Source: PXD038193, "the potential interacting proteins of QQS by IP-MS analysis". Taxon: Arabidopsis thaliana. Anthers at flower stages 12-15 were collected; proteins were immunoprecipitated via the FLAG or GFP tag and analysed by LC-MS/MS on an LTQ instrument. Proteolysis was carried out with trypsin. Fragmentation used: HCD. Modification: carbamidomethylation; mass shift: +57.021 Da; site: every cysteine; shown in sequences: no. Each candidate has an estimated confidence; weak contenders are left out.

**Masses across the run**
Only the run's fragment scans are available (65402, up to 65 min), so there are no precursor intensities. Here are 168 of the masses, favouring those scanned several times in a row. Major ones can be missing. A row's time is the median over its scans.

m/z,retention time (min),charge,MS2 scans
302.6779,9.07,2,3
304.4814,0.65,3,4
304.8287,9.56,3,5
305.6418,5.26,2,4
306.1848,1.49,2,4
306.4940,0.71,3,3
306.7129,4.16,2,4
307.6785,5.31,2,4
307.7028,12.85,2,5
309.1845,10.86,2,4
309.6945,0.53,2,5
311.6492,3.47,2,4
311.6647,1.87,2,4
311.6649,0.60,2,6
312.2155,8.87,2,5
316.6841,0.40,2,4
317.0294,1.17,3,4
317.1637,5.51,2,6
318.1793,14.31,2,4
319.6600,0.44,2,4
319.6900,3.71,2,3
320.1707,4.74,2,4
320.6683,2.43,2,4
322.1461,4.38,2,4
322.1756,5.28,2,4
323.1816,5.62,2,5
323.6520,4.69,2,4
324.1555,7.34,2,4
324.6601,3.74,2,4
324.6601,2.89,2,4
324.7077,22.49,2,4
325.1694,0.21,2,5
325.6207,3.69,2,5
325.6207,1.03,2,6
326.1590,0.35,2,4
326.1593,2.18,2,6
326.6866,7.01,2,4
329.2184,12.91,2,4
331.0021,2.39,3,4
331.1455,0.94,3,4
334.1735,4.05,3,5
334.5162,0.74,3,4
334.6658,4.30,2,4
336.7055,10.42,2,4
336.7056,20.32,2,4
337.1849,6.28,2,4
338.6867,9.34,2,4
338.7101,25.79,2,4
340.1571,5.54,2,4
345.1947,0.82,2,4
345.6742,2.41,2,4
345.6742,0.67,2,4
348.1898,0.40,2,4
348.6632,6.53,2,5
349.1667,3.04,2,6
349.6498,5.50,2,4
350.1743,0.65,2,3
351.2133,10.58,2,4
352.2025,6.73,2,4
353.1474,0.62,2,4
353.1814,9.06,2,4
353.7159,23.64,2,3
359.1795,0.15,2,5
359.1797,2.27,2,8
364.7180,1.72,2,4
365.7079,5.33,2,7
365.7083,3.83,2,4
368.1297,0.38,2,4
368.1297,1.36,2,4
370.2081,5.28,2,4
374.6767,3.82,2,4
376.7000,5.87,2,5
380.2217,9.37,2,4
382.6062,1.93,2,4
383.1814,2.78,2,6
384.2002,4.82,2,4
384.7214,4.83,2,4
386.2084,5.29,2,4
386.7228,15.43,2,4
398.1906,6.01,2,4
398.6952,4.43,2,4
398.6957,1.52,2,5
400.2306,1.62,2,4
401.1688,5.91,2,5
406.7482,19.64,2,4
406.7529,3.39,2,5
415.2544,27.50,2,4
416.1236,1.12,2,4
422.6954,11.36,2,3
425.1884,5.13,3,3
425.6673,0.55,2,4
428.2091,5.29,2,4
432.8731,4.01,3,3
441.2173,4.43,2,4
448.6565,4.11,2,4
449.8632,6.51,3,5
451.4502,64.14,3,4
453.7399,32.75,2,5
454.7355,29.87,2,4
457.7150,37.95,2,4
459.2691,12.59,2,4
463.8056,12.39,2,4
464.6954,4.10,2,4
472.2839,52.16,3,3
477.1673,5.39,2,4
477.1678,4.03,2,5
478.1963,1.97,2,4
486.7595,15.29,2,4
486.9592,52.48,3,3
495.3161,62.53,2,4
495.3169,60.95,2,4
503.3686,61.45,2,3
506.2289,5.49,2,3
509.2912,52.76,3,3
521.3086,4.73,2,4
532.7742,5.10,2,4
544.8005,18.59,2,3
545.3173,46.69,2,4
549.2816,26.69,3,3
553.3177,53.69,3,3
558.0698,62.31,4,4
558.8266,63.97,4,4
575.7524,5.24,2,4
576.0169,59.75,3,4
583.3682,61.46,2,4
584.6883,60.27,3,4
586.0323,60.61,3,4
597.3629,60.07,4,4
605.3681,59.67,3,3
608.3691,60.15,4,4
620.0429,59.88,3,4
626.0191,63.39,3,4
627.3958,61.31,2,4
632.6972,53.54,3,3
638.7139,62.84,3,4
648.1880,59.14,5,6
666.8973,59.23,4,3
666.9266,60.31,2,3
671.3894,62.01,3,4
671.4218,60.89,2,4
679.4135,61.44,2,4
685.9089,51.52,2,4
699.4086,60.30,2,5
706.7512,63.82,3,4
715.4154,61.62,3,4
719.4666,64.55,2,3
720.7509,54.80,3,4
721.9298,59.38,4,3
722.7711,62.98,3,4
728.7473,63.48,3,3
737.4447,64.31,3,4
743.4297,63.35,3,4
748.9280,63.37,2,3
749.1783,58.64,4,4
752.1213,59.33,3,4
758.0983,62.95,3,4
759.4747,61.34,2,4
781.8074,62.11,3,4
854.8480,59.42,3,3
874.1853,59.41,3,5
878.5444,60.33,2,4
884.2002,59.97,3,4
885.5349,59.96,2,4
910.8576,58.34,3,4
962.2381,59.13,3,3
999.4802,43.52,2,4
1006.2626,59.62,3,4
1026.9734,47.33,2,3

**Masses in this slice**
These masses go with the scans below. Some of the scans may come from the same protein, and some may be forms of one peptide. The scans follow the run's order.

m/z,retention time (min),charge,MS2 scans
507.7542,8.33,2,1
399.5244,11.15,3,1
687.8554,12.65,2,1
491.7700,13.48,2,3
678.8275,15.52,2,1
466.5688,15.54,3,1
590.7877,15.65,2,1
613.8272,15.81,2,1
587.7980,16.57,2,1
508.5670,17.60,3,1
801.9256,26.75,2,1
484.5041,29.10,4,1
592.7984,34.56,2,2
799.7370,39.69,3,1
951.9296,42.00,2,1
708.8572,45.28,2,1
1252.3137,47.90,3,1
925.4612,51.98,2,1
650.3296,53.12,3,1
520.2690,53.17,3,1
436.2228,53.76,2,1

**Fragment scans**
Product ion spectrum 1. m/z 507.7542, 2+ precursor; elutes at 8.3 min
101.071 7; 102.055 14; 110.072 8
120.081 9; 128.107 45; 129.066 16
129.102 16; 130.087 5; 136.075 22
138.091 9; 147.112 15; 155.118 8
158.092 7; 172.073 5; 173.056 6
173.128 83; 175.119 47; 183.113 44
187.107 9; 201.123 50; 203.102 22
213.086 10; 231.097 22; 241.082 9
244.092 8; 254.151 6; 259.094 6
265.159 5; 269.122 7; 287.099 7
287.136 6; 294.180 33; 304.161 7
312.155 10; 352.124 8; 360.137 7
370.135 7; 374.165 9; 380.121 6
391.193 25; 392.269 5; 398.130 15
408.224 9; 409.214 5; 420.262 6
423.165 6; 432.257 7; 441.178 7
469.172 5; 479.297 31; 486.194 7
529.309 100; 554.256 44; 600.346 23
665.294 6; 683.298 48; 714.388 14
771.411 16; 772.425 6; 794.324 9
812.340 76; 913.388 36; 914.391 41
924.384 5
Peak annotations: {"y1 +R": 175.119, "y4 +GSI": 432.257, "y5 +P": 529.309, "y5 2+": 265.159, "y6 +A": 600.346, "y7 +N": 714.388, "y8 +G": 771.411, "b2 +AG": 129.066, "b3 +D": 244.092, "b6 +GNA": 486.194, "y1-NH3": 158.092, "b5-NH3": 398.130, "b6-NH3": 469.172, "a2": 101.071, "int. DGN": 287.099}
Best hit: AGDGNAPGSIR (0.99)
Protein: MLP-like protein 423 (MLP423, Q93VR4)

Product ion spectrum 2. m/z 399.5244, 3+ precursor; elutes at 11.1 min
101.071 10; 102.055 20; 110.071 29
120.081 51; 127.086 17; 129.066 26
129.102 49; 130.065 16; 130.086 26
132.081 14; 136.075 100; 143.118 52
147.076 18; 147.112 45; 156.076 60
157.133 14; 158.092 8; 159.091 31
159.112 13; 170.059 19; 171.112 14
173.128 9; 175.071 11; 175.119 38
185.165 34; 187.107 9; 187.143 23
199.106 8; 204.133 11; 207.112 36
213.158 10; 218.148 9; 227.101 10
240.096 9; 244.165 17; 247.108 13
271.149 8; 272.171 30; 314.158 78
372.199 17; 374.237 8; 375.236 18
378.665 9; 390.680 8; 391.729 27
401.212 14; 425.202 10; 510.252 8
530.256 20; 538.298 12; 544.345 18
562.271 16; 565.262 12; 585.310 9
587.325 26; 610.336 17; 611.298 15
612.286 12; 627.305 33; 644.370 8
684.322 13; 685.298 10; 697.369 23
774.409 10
Peak annotations: {"y1 +K": 147.112, "y3 +YD": 425.202, "y6 +LVH": 774.409, "b2 +SS": 175.071, "y1-H2O": 129.102, "y1-NH3": 130.086, "a2": 147.076, "imm H": 110.071, "imm Y": 136.075}
Best hit: SSTM[+15.9949]LVHYDK (0.98)
Protein: Coatomer subunit beta-1 (At4g31480, Q9SV21) (or a close relative)

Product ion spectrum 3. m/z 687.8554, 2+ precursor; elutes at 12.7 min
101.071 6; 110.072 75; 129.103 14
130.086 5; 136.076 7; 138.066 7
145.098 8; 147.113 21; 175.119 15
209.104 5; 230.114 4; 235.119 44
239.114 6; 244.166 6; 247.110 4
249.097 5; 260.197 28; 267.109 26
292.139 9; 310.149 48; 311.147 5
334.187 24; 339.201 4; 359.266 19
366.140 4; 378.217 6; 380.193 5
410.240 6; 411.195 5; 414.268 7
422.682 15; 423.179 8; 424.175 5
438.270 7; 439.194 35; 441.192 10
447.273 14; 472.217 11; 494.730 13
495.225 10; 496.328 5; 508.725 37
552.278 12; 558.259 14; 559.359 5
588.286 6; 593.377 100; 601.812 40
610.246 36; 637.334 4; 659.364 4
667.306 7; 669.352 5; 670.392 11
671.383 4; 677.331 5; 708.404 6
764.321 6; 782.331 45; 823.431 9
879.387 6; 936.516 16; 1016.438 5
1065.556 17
Peak annotations: {"y1 +K": 147.113, "y2 +I": 260.197, "y3 +V": 359.266, "y4 +H": 496.328, "y5 +P": 593.377, "y6 +D": 708.404, "y7 +D": 823.431, "y8 +I": 936.516, "y9 +E": 1065.556, "y10 2+ +H": 601.812, "y11 2+ +A": 637.334, "b3 +TAH": 310.149, "b4 +E": 439.194, "b5 +I": 552.278, "b6 +D": 667.306, "b7 +D": 782.331, "b8 +P": 879.387, "b9 +H": 1016.438, "b9 2+": 508.725, "b10 2+ +V": 558.259, "y1-H2O": 129.103, "y1-NH3": 130.086, "b3-H2O": 292.139, "b7-H2O": 764.321, "a2": 145.098, "int. AH": 209.104, "int. PH": 235.119, "int. HE-CO": 239.114, "int. HE-H2O": 249.097, "int. HE": 267.109, "int. PHV": 334.187, "int. HEI": 380.193, "int. PHVI": 447.273, "imm H": 110.072}
Best hit: TAHEIDDPHVIK (0.99)
Protein: MLP-like protein 423 (MLP423, Q93VR4)

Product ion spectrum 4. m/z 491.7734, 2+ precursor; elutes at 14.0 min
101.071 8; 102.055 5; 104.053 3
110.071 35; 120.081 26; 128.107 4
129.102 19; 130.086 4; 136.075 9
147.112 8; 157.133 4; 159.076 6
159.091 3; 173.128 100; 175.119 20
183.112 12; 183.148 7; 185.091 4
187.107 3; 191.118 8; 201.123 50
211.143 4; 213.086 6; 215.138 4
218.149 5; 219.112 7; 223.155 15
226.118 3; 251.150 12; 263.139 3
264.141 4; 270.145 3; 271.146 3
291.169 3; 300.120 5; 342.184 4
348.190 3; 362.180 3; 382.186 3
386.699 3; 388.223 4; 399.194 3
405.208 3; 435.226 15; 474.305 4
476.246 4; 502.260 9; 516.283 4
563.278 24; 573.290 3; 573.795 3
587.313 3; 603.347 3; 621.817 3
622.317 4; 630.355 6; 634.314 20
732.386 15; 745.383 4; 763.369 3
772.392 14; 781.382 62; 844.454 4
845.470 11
Peak annotations: {"y1 +R": 175.119, "y4 +LVS": 474.305, "y5 +E": 603.347, "y6 +E": 732.386, "y7 +L": 845.470, "b2 +HL": 251.150, "b5 +EEL": 622.317, "b3-H2O": 362.180, "a2": 223.155, "imm E": 102.055, "imm H": 110.071}
Best hit: HLEELVSR (0.90)
Protein: a variant or close relative of Anthranilate synthase alpha subunit 1, chloroplastic (ASA1, P32068)

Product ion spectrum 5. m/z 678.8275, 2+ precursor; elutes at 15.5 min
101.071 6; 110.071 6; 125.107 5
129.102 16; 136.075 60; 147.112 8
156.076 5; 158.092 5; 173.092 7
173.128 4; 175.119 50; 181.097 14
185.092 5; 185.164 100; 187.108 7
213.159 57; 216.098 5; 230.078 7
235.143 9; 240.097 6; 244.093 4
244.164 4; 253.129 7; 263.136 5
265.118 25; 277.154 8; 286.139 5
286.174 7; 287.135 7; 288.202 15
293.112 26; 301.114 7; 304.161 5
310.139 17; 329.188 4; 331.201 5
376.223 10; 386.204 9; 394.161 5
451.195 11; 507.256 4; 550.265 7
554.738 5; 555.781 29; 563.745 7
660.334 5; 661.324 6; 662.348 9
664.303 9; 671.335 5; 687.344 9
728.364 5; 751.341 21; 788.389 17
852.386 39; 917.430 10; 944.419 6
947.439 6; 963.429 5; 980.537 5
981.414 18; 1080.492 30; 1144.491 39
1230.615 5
Peak annotations: {"y1 +R": 175.119, "y2 +E": 304.161, "y3 +M[+15.9949]": 451.195, "y4 +V": 550.265, "y5 +N": 664.303, "y6 +S": 751.341, "y7 +T": 852.386, "y9 +YE": 1144.491, "b2 +IV": 213.159, "b3 +Y": 376.223, "y1-NH3": 158.092, "y2-NH3": 287.135, "y6-CH4SO": 687.344, "y7-CH4SO": 788.389, "y8-CH4SO": 917.430, "y8-H2O": 963.429, "y9-CH4SO": 1080.492, "y9-H2O 2+": 563.745, "a2": 185.164, "int. VY-CO": 235.143, "int. VY": 263.136, "int. YE-CO": 265.118, "int. YE": 293.112, "int. YET": 394.161, "imm Y": 136.075}
Best hit: IVYETSNVM[+15.9949]ER (0.99)
Protein: Coatomer subunit beta-1 (At4g31480, Q9SV21) (or a close relative)

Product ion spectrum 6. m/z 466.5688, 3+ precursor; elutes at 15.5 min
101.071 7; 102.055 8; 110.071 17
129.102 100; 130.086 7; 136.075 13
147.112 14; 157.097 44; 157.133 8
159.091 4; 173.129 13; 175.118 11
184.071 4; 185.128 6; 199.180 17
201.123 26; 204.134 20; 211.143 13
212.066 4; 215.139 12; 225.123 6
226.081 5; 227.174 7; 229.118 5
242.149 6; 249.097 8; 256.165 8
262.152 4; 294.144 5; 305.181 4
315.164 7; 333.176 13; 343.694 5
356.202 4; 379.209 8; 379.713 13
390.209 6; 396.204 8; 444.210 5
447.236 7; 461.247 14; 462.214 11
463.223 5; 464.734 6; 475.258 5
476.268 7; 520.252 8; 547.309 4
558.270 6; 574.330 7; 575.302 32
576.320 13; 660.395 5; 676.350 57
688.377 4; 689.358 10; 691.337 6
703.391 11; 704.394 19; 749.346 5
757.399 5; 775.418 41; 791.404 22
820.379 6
Peak annotations: {"y1 +R": 175.118, "y6": 791.404, "y6 2+": 396.204, "y7 2+ +H": 464.734, "y5-H2O": 676.350, "y8-NH3 2+": 520.252, "b2-NH3": 212.066, "imm Q": 101.071, "imm E": 102.055, "imm H": 110.071, "imm Y": 136.075}
Best hit: NNLQHPNEYIR (0.90)
Protein: Coatomer subunit beta-1 (At4g31480, Q9SV21) (or a close relative)
Probably mixed in: GVVTLEEGK/2 at m/z 466.26, with y1 147.112, b2 157.097, y2 204.134, b3 256.165, y3 333.176, y5 575.302, y7 775.418

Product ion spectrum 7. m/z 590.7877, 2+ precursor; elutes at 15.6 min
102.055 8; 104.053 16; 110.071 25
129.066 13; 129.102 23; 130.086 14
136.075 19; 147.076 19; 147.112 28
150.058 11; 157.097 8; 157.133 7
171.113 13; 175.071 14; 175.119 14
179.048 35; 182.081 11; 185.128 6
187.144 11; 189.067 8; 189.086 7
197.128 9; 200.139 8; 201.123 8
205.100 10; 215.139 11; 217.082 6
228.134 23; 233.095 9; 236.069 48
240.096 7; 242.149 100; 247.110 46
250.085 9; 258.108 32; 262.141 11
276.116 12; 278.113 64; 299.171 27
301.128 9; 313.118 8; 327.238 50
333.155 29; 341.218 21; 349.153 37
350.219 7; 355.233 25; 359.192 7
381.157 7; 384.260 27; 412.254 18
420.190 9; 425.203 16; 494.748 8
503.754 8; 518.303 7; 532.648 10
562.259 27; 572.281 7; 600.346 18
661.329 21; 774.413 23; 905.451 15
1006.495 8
Against scan 2, the neutral mass is about 15.99 Da lighter. Recurring here: scan 2's b2, y1, y3 and y6.
Peak annotations: {"y1 +K": 147.112, "y2 +D": 262.141, "y3 +Y": 425.203, "y4 +H": 562.259, "y5 +V": 661.329, "y6 +L": 774.413, "y7 +M": 905.451, "y8 +T": 1006.495, "y8 2+": 503.754, "b2 +SS": 175.071, "b3 +T": 276.116, "y1-H2O": 129.102, "y1-NH3": 130.086, "y8-H2O 2+": 494.748, "b3-H2O": 258.108, "a2": 147.076, "int. LVH": 350.219, "imm M": 104.053, "imm H": 110.071, "imm Y": 136.075}
Best hit: SSTMLVHYDK (0.99)
Protein: Coatomer subunit beta-1 (At4g31480, Q9SV21) (or a close relative)

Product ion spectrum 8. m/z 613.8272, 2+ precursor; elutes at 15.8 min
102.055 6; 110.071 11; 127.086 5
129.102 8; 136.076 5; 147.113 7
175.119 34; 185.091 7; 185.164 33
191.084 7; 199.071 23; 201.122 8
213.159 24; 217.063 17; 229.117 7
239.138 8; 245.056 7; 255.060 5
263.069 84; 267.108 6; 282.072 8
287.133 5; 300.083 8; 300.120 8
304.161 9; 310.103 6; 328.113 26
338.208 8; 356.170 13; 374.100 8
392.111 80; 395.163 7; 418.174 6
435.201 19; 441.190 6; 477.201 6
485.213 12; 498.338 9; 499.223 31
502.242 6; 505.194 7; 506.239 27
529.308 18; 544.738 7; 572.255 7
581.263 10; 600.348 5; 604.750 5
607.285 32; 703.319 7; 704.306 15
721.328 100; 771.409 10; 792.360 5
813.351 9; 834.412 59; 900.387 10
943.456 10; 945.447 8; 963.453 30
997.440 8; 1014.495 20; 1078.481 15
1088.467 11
Relative to scan 1, the neutral mass is about 212.15 Da heavier. Recurring here: scan 1's y1, y5, y6 and y8.
Peak annotations: {"y1 +R": 175.119, "y5": 529.308, "y6 +A": 600.348, "y8 +GN": 771.409, "y10 +GD": 943.456, "y11 +A": 1014.495, "b2 +VL": 213.159, "b10-H2O": 834.412, "a2": 185.164}
Best hit: VLAGDGNAPGSIR (0.99)
Protein: MLP-like protein 423 (MLP423, Q93VR4)

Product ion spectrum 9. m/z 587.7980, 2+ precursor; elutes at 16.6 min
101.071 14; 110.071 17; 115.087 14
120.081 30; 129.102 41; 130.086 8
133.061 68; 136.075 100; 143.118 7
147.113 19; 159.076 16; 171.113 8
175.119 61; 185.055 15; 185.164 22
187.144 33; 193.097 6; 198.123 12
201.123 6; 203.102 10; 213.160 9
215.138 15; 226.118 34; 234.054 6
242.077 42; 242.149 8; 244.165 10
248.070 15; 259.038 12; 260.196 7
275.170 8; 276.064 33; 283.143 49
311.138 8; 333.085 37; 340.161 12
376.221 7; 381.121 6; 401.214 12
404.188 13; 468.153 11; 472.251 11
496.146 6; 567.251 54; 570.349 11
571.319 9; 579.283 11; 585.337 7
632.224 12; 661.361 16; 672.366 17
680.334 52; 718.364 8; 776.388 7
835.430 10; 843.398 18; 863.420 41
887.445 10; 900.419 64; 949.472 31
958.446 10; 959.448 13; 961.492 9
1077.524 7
Peak annotations: {"y1 +R": 175.119, "y3 +PE": 401.214, "y4 +A": 472.251, "y5 +L": 585.337, "y6 +S": 672.366, "y7 +Y": 835.430, "y8 +N": 949.472, "y9 +Q": 1077.524, "b2 +PQ": 226.118, "b3 +N": 340.161, "a2": 198.123, "prec-NH3 2+": 579.283, "imm Q": 101.071, "imm Y": 136.075}
Best hit: PQNYSLAPER (0.99)
Protein: Coatomer subunit beta-1 (At4g31480, Q9SV21) (or a close relative)

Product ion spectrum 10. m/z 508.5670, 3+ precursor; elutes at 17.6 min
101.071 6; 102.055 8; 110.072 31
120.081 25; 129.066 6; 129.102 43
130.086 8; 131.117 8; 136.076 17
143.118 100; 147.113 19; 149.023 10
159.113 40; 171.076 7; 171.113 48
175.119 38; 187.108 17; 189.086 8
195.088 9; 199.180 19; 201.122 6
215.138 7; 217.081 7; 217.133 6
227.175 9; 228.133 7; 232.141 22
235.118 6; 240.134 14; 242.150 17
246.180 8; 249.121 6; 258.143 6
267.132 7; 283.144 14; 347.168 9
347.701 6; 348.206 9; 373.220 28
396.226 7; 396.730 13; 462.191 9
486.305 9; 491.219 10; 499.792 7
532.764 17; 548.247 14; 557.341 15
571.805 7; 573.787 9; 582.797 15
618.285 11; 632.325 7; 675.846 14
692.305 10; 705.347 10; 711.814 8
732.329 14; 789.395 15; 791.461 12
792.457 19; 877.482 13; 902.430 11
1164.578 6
Peak annotations: {"y1 +R": 175.119, "y5": 692.305, "y8 2+ +PFK": 532.764, "y11 2+ +DNE": 711.814, "b2 +TD": 217.081, "a2": 189.086, "imm Q": 101.071, "imm E": 102.055, "imm F": 120.081}
Best hit: TDNEPFKEEMQR (0.90)
Protein: Beta-galactosidase 8 (BGAL8, Q9SCV4)
Probably mixed in: AVSVEENPHAIPTR/3 at m/z 507.27, with b2 171.113, b3 258.143, y3 373.220, y4 486.305, y5 557.341

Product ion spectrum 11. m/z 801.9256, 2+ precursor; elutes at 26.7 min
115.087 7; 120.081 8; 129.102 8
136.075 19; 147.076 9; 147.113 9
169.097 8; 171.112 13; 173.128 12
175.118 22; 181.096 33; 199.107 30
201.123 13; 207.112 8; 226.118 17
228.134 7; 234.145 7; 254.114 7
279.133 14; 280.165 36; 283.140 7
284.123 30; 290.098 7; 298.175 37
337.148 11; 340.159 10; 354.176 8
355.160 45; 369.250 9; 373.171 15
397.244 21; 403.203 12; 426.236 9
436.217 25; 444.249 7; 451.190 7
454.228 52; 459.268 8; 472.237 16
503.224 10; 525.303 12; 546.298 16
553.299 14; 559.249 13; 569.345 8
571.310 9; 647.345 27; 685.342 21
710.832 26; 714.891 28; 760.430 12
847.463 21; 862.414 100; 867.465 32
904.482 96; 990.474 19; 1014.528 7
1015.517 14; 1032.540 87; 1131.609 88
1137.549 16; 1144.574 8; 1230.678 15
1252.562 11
Peak annotations: {"y1 +R": 175.118, "y4 +GNL": 459.268, "y5 +S": 546.298, "y6 +T": 647.345, "y7 +L": 760.430, "y8 +S": 847.463, "y9 +G": 904.482, "y10 +Q": 1032.540, "y11 +V": 1131.609, "y12 +V": 1230.678, "y14 2+ +PT": 714.891, "b4": 373.171, "b5 +V": 472.237, "b6 +V": 571.310, "b12": 1144.574, "y10-H2O": 1014.528, "y10-NH3": 1015.517, "b3-H2O": 254.114, "b4-H2O": 355.160, "b5-H2O": 454.228, "b6-H2O": 553.299, "a2": 147.076, "int. PT-CO": 171.112, "int. TV-CO": 173.128, "int. PT-H2O": 181.096, "int. PT": 199.107, "int. TV": 201.123, "int. VQ": 228.134, "int. PTV-H2O": 280.165, "int. PTV": 298.175, "int. PTVV": 397.244, "int. PTVVQ": 525.303}
Best hit: SSPTVVQGSLTSGNLR (0.99)
Protein: Coatomer subunit beta-1 (At4g31480, Q9SV21) (or a close relative)

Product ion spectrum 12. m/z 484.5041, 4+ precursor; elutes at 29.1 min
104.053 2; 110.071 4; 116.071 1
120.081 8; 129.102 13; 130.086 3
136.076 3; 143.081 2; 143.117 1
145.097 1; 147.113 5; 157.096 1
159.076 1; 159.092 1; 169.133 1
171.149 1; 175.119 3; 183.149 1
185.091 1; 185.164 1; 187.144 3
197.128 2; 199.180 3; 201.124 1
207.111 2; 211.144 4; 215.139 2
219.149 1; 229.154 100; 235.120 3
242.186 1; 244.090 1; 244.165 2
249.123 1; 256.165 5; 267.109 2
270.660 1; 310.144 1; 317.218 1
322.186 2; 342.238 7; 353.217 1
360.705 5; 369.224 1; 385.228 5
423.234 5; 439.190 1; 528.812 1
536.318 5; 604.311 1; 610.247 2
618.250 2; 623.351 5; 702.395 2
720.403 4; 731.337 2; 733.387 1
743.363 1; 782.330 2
Against scan 3, this peptide measures about 560.29 Da heavier. Shared peaks include scan 3's b4, b7 and y1.
Peak annotations: {"y1 +K": 147.113, "y3 +AV": 317.218, "y9 2+": 528.812, "y10 3+ +P": 385.228, "b4": 439.190, "b7 +IDD": 782.330, "y1-H2O": 129.102, "y1-NH3": 130.086, "y2-NH3": 229.154, "a2": 145.097, "int. PH": 235.120, "int. IK": 242.186, "int. HE": 267.109, "imm H": 110.071, "imm F": 120.081}
Best hit: TAHEIDDPHVIKDFAVK (0.90)
Protein: MLP-like protein 423 (MLP423, Q93VR4)

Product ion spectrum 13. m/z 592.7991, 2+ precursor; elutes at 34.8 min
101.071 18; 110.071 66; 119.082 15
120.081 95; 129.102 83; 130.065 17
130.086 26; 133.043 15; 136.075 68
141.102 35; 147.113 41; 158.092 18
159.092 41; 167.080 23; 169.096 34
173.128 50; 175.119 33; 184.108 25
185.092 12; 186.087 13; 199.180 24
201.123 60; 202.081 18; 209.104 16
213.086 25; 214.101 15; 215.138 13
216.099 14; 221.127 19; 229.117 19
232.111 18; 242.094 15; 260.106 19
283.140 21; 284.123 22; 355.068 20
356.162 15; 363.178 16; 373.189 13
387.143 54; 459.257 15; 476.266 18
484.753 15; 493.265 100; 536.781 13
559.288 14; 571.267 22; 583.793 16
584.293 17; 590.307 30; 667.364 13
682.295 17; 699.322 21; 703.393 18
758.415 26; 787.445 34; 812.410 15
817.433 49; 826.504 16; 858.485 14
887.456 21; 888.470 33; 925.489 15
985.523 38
Peak annotations: {"y3 +HAC": 387.143, "y5 +AI": 571.267, "y6 +Q": 699.322, "y7 +I": 812.410, "y8 +L": 925.489, "b2 +QM": 260.106, "b3 +L": 373.189, "y6-NH3": 682.295, "b2-H2O": 242.094, "b3-NH3": 356.162, "b6-H2O": 667.364, "b8-H2O 2+": 459.257, "a1": 101.071, "a2": 232.111, "prec-H2O 2+": 583.793, "imm H": 110.071, "imm C(cam)": 133.043, "prec-H2O 2+ 13C": 584.293}
Best hit: QMLIQAIHAC (0.99)
Protein: Coatomer subunit beta-1 (At4g31480, Q9SV21) (or a close relative)

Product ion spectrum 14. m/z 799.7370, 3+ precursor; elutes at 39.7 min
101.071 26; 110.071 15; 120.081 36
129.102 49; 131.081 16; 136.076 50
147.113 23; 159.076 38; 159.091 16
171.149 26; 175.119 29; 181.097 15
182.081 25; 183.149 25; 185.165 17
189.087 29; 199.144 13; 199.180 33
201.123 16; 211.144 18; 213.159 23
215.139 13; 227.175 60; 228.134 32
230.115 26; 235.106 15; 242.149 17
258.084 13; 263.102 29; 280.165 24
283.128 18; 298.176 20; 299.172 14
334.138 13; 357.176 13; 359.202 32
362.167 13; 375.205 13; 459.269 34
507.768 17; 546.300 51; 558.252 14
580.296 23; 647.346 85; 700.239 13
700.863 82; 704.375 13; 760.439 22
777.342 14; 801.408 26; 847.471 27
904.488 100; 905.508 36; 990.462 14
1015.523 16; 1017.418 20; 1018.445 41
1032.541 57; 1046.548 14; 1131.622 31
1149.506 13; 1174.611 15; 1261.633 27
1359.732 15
Compared with scan 11, this peptide measures about 794.35 Da heavier. The peaks in common include scan 11's y4, y5, y6, y7, y8, y9, y10 and y11.
Peak annotations: {"y1 +R": 175.119, "y4 +GNL": 459.269, "y5 +S": 546.300, "y6 +T": 647.346, "y7 +L": 760.439, "y8 +S": 847.471, "y9 +G": 904.488, "y10 +Q": 1032.541, "y11 +V": 1131.622, "b2 +SA": 159.076, "b3 +A": 230.115, "y10-NH3": 1015.523, "y10-H2O 2+": 507.768, "b8-H2O": 777.342, "b12-H2O": 1149.506, "a2": 131.081, "int. PTV-H2O": 280.165, "int. PTV": 298.176, "imm Q": 101.071, "imm F": 120.081}
Best hit: SAASETTFSSPTVVQGSLTSGNLR (0.90)
Protein: Coatomer subunit beta-1 (At4g31480, Q9SV21) (or a close relative)

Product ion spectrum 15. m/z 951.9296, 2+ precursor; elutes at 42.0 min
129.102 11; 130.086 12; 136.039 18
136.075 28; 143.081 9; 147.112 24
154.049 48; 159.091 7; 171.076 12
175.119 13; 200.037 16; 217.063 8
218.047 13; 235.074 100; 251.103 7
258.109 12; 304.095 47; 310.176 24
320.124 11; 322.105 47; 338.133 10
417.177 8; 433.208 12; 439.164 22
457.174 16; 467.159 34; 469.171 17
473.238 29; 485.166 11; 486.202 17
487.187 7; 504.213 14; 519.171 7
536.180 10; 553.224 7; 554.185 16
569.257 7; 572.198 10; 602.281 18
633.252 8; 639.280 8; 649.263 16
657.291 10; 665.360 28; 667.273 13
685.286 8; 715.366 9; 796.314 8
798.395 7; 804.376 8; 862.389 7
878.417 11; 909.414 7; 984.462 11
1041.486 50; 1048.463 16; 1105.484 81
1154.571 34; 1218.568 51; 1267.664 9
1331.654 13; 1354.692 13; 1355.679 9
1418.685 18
Peak annotations: {"y1 +K": 147.112, "y2 +Y": 310.176, "y3 +Y": 473.238, "y4 +E": 602.281, "y5 +L": 715.366, "y8 +GEM[+15.9949]": 1048.463, "y9 +G": 1105.484, "y10 +I": 1218.568, "y11 +I": 1331.654, "y12 +S": 1418.685, "b2 +SM[+15.9949]": 235.074, "b3 +S": 322.105, "b4 +Y": 485.166, "b5 +S": 572.198, "b6 +I": 685.286, "y1-H2O": 129.102, "y1-NH3": 130.086, "y8-CH4SO": 984.462, "y9-CH4SO": 1041.486, "y10-CH4SO": 1154.571, "y12-CH4SO": 1354.692, "b2-CH4SO": 171.076, "b2-H2O": 217.063, "b3-CH4SO": 258.109, "b3-H2O": 304.095, "b4-H2O": 467.159, "b5-H2O": 554.185, "b6-H2O": 667.273, "a4": 457.174, "a6": 657.291, "int. SY": 251.103, "int. SYS-H2O": 320.124, "int. SYS": 338.133, "int. LEYY": 569.257, "imm Y": 136.075}
Best hit: SM[+15.9949]SYSIIGGEM[+15.9949]LEYYK (0.99)
Protein: MLP-like protein 423 (MLP423, Q93VR4)

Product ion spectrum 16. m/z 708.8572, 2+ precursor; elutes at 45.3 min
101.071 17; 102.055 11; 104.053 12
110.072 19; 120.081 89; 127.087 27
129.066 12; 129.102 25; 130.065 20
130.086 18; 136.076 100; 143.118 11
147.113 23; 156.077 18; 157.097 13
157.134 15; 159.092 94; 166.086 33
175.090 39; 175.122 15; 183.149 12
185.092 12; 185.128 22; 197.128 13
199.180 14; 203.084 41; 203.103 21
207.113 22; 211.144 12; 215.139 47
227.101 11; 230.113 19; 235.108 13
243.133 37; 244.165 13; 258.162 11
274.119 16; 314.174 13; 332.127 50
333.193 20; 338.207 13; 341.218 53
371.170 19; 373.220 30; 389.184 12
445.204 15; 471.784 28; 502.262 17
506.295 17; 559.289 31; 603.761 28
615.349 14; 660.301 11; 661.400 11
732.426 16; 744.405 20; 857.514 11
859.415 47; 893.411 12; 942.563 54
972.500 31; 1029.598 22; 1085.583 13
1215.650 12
Peak annotations: {"y3 +PTR": 373.220, "y4 +E": 502.262, "y5 +L": 615.349, "y7 +DE": 859.415, "y8 +I": 972.500, "y9 +L": 1085.583, "b2 +AM": 203.084, "b3 +E": 332.127, "a2": 175.090, "imm E": 102.055, "imm M": 104.053}
Best hit: AMELIDELEPTR (0.99)
Protein: Anthranilate synthase alpha subunit 1, chloroplastic (ASA1, P32068)

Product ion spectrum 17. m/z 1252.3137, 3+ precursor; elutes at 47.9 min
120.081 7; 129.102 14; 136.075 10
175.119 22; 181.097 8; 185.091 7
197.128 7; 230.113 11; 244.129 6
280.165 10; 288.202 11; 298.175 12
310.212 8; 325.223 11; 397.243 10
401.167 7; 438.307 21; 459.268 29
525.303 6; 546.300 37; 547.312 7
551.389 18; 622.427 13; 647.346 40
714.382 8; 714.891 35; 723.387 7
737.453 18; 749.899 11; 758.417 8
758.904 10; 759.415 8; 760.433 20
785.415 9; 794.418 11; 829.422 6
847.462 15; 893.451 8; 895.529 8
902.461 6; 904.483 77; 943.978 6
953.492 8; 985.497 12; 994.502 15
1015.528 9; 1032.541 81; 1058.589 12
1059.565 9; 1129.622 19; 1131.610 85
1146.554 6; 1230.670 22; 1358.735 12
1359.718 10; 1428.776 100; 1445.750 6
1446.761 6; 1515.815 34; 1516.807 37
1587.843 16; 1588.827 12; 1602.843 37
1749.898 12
Against scan 14, the neutral mass is about 1357.73 Da heavier. Shared peaks include scan 14's y4, y5, y6, y7, y8, y9, y10 and y11. Moved by the same mass: scan 14's b2 to 1516.807 (b15 here), b3 to 1587.843 (b16 here).
Peak annotations: {"y1 +R": 175.119, "y2 +L": 288.202, "y4 +GN": 459.268, "y5 +S": 546.300, "y6 +T": 647.346, "y7 +L": 760.433, "y8 +S": 847.462, "y9 +G": 904.483, "y10 +Q": 1032.541, "y11 +V": 1131.610, "y14 +PTV": 1428.776, "y14 2+": 714.891, "y15 +S": 1515.815, "y15 2+": 758.417, "y16 +S": 1602.843, "y17 +F": 1749.898, "b3 +KPV": 325.223, "b4 +I": 438.307, "b5 +L": 551.389, "b6 +A": 622.427, "b7 +D": 737.453, "b9 +GT": 895.529, "b10 +Y": 1058.589, "b11 +A": 1129.622, "b12 +T": 1230.670, "b13 +Q": 1358.735, "b14 +S": 1445.750, "b14 2+": 723.387, "b15 +A": 1516.807, "b15 2+": 758.904, "b16 +A": 1587.843, "b16 2+": 794.418, "b18 2+ +SE": 902.461, "y10-NH3": 1015.528, "b14-H2O 2+": 714.382, "b15-H2O 2+": 749.899, "b16-H2O 2+": 785.415, "b17-NH3 2+": 829.422, "b18-H2O 2+": 893.451, "b19-H2O 2+": 943.978, "b20-H2O 2+": 994.502, "int. SP": 185.091, "int. PV": 197.128, "int. TQ": 230.113, "int. PTV-H2O": 280.165, "int. PTV": 298.175, "int. PVI": 310.212, "int. PTVV": 397.243, "int. PTVVQ": 525.303, "imm F": 120.081, "imm Y": 136.075, "b14 13C": 1446.761}
Best hit: KPVILADGTYATQSAASETTFSSPTVVQGSLTSGNLR (0.99)
Protein: Coatomer subunit beta-1 (At4g31480, Q9SV21) (or a close relative)

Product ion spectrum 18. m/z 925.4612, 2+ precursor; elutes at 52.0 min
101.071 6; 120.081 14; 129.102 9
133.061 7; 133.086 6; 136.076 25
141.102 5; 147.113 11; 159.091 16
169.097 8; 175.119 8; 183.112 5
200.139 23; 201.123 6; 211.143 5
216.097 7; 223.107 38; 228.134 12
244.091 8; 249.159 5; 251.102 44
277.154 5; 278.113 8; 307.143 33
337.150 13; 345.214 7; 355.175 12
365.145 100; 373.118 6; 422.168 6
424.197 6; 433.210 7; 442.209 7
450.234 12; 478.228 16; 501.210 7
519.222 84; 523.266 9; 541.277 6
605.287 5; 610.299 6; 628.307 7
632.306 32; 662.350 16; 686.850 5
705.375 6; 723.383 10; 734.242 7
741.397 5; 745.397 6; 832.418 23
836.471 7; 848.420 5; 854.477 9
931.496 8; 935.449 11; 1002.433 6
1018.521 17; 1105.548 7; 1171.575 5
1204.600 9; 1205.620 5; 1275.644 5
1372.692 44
Peak annotations: {"y1 +K": 147.113, "y2 +C": 307.143, "y3 +D": 422.168, "y4 +P": 519.222, "y5 +L": 632.306, "y6 +I": 745.397, "y7 +S": 832.418, "y8 +V": 931.496, "y9 +S": 1018.521, "y10 +W": 1204.600, "y11 +A": 1275.644, "y12 +P": 1372.692, "y12 2+": 686.850, "b2 +SY": 251.102, "b3 +N": 365.145, "b4 +L": 478.228, "y1-H2O": 129.102, "y4-H2O": 501.210, "b6-H2O": 628.307, "a2": 223.107, "a3": 337.150, "a4": 450.234, "int. PA-CO": 141.102, "int. PA": 169.097, "int. SI-H2O": 183.112, "int. NL-CO": 200.139, "int. SI": 201.123, "int. LP": 211.143, "int. NL": 228.134, "int. YN": 278.113, "int. PAW": 355.175, "int. PDC": 373.118, "int. PAWS": 442.209, "int. PAWSV": 541.277, "imm Y": 136.076, "imm W": 159.091}
Best hit: SYNLPAWSVSILPDCK (0.99)
Protein: Beta-galactosidase 8 (BGAL8, Q9SCV4)

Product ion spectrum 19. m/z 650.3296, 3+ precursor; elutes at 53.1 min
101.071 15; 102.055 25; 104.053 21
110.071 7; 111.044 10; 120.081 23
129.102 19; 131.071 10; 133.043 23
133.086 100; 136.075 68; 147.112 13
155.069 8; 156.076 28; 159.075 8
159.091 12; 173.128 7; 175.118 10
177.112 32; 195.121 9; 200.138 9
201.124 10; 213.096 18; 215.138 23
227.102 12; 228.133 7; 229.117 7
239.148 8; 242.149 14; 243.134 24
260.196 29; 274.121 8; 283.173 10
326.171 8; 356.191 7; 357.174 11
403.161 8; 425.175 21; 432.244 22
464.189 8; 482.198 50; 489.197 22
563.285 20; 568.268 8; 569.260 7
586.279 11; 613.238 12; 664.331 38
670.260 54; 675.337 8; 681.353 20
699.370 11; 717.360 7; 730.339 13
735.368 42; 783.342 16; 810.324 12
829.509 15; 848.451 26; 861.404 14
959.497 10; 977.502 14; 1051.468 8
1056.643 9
Peak annotations: {"y1 +K": 147.112, "y2 +L": 260.196, "y4 +GD": 432.244, "y5 +M": 563.285, "y6 +T": 664.331, "y7 +A": 735.368, "y8 +L": 848.451, "y9 +E": 977.502, "b5": 586.279, "b6 +L": 699.370, "y1-H2O": 129.102, "y7-H2O": 717.360, "b3-H2O": 326.171, "b5-H2O": 568.268, "b5-NH3": 569.260, "b6-H2O": 681.353, "a1": 102.055, "int. LQN": 356.191, "int. CLE": 403.161, "imm Q": 101.071, "imm M": 104.053, "imm C(cam)": 133.043}
Best hit: ETLQNLCLELATMGDLK (0.99)
Protein: Coatomer subunit beta-1 (At4g31480, Q9SV21) (or a close relative)

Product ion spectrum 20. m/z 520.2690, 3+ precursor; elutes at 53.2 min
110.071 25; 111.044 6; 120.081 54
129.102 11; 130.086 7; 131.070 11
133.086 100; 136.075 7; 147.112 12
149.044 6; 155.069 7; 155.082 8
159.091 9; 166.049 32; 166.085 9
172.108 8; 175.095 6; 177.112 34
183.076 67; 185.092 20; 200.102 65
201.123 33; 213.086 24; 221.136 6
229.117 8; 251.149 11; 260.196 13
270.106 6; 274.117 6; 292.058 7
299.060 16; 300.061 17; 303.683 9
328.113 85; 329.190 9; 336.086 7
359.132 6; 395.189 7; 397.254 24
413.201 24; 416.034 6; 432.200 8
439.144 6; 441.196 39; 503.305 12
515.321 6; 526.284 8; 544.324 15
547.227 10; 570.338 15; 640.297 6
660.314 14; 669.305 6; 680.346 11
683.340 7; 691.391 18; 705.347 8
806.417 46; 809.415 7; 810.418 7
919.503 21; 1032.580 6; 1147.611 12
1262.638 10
Peak annotations: {"y1 +K": 147.112, "y2 +L": 260.196, "y3 +H": 397.254, "y4 +F": 544.324, "y5 +F": 691.391, "y6 +D": 806.417, "y7 +I": 919.503, "y8 +L": 1032.580, "y9 +D": 1147.611, "y10 +D": 1262.638, "y11 2+ +P": 680.346, "b2 +AQ": 200.102, "b6": 640.297, "y1-H2O": 129.102, "y1-NH3": 130.086, "b2-NH3": 183.076, "a2": 172.108, "int. PDD": 328.113, "int. FFH": 432.200, "int. PDDL": 441.196, "int. DFFH": 547.227, "int. PDDLID": 669.305, "imm H": 110.071, "imm F": 120.081}
Best hit: AQPDDLIDFFHLK (0.99)
Protein: Coatomer subunit beta-1 (At4g31480, Q9SV21) (or a close relative)

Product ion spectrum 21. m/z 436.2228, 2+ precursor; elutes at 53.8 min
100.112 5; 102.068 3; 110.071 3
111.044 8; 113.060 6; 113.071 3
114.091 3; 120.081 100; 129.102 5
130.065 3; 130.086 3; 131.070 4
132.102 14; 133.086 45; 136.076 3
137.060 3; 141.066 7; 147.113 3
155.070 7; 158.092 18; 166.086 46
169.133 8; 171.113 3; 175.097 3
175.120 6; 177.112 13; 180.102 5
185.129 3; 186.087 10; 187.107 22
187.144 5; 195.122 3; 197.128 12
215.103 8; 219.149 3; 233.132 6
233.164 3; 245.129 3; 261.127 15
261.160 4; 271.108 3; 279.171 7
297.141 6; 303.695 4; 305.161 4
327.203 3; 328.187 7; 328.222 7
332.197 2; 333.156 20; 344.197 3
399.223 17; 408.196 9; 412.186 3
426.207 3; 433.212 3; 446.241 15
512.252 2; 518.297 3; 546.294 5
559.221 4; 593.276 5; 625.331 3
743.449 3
Peak annotations: {"y1 +F": 166.086, "y2 +L": 279.171, "y3 +M[+15.9949]": 426.207, "b2 +NA": 186.087, "b3 +F": 333.156, "b4 +L": 446.241, "b5 +M[+15.9949]": 593.276, "y2-H2O": 261.160, "y3-H2O": 408.196, "a2": 158.092, "a3": 305.161, "int. LM[+15.9949]-CO": 233.132, "int. LM[+15.9949]": 261.127, "int. AFL": 332.197, "imm F": 120.081}
Best hit: NAFLM[+15.9949]LF (0.98)
Protein: Coatomer subunit beta-1 (At4g31480, Q9SV21) (or a close relative)

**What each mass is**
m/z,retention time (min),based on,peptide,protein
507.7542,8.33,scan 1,AGDGNAPGSIR,MLP423
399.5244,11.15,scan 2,SSTM[+15.9949]LVHYDK,At4g31480 (or a close relative)
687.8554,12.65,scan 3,TAHEIDDPHVIK,MLP423
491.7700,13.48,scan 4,HLEELVSR,a variant or close relative of ASA1
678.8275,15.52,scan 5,IVYETSNVM[+15.9949]ER,At4g31480 (or a close relative)
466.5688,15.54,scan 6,NNLQHPNEYIR,At4g31480 (or a close relative)
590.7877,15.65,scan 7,SSTMLVHYDK,At4g31480 (or a close relative)
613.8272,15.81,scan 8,VLAGDGNAPGSIR,MLP423
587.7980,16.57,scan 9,PQNYSLAPER,At4g31480 (or a close relative)
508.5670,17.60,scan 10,TDNEPFKEEMQR,BGAL8
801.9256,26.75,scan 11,SSPTVVQGSLTSGNLR,At4g31480 (or a close relative)
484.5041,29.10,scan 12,TAHEIDDPHVIKDFAVK,MLP423
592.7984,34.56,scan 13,QMLIQAIHAC,At4g31480 (or a close relative)
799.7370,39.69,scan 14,SAASETTFSSPTVVQGSLTSGNLR,At4g31480 (or a close relative)
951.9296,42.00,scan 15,SM[+15.9949]SYSIIGGEM[+15.9949]LEYYK,MLP423
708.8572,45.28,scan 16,AMELIDELEPTR,ASA1
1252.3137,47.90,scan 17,KPVILADGTYATQSAASETTFSSPTVVQGSLTSGNLR,At4g31480 (or a close relative)
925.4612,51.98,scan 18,SYNLPAWSVSILPDCK,BGAL8
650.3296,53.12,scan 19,ETLQNLCLELATMGDLK,At4g31480 (or a close relative)
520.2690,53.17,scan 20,AQPDDLIDFFHLK,At4g31480 (or a close relative)
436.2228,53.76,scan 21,NAFLM[+15.9949]LF,At4g31480 (or a close relative)

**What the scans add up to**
- Scans 1, 3, 8, 12 and 15: 5 peptides of MLP-like protein 423 (MLP423, Q93VR4). These scans cover residues 44-56, 83-98 and 124-140 of its 155 residues.
- Scans 2, 5, 6, 7, 9, 11, 13, 14, 17, 19, 20 and 21: 11 peptides of Coatomer subunit beta-1 (At4g31480, Q9SV21). These scans cover residues 4-13, 103-113, 190-196, 376-385, 511-547, 667-679, 752-768, 773-782 and 804-814 of its 948 residues. Each could also come from a close relative.
- Scans 4 and 16: 2 peptides of Anthranilate synthase alpha subunit 1, chloroplastic (ASA1, P32068) or of its close relatives.
- Scans 10 and 18: 2 peptides of Beta-galactosidase 8 (BGAL8, Q9SCV4). These scans cover residues 147-158 and 398-413 of its 852 residues.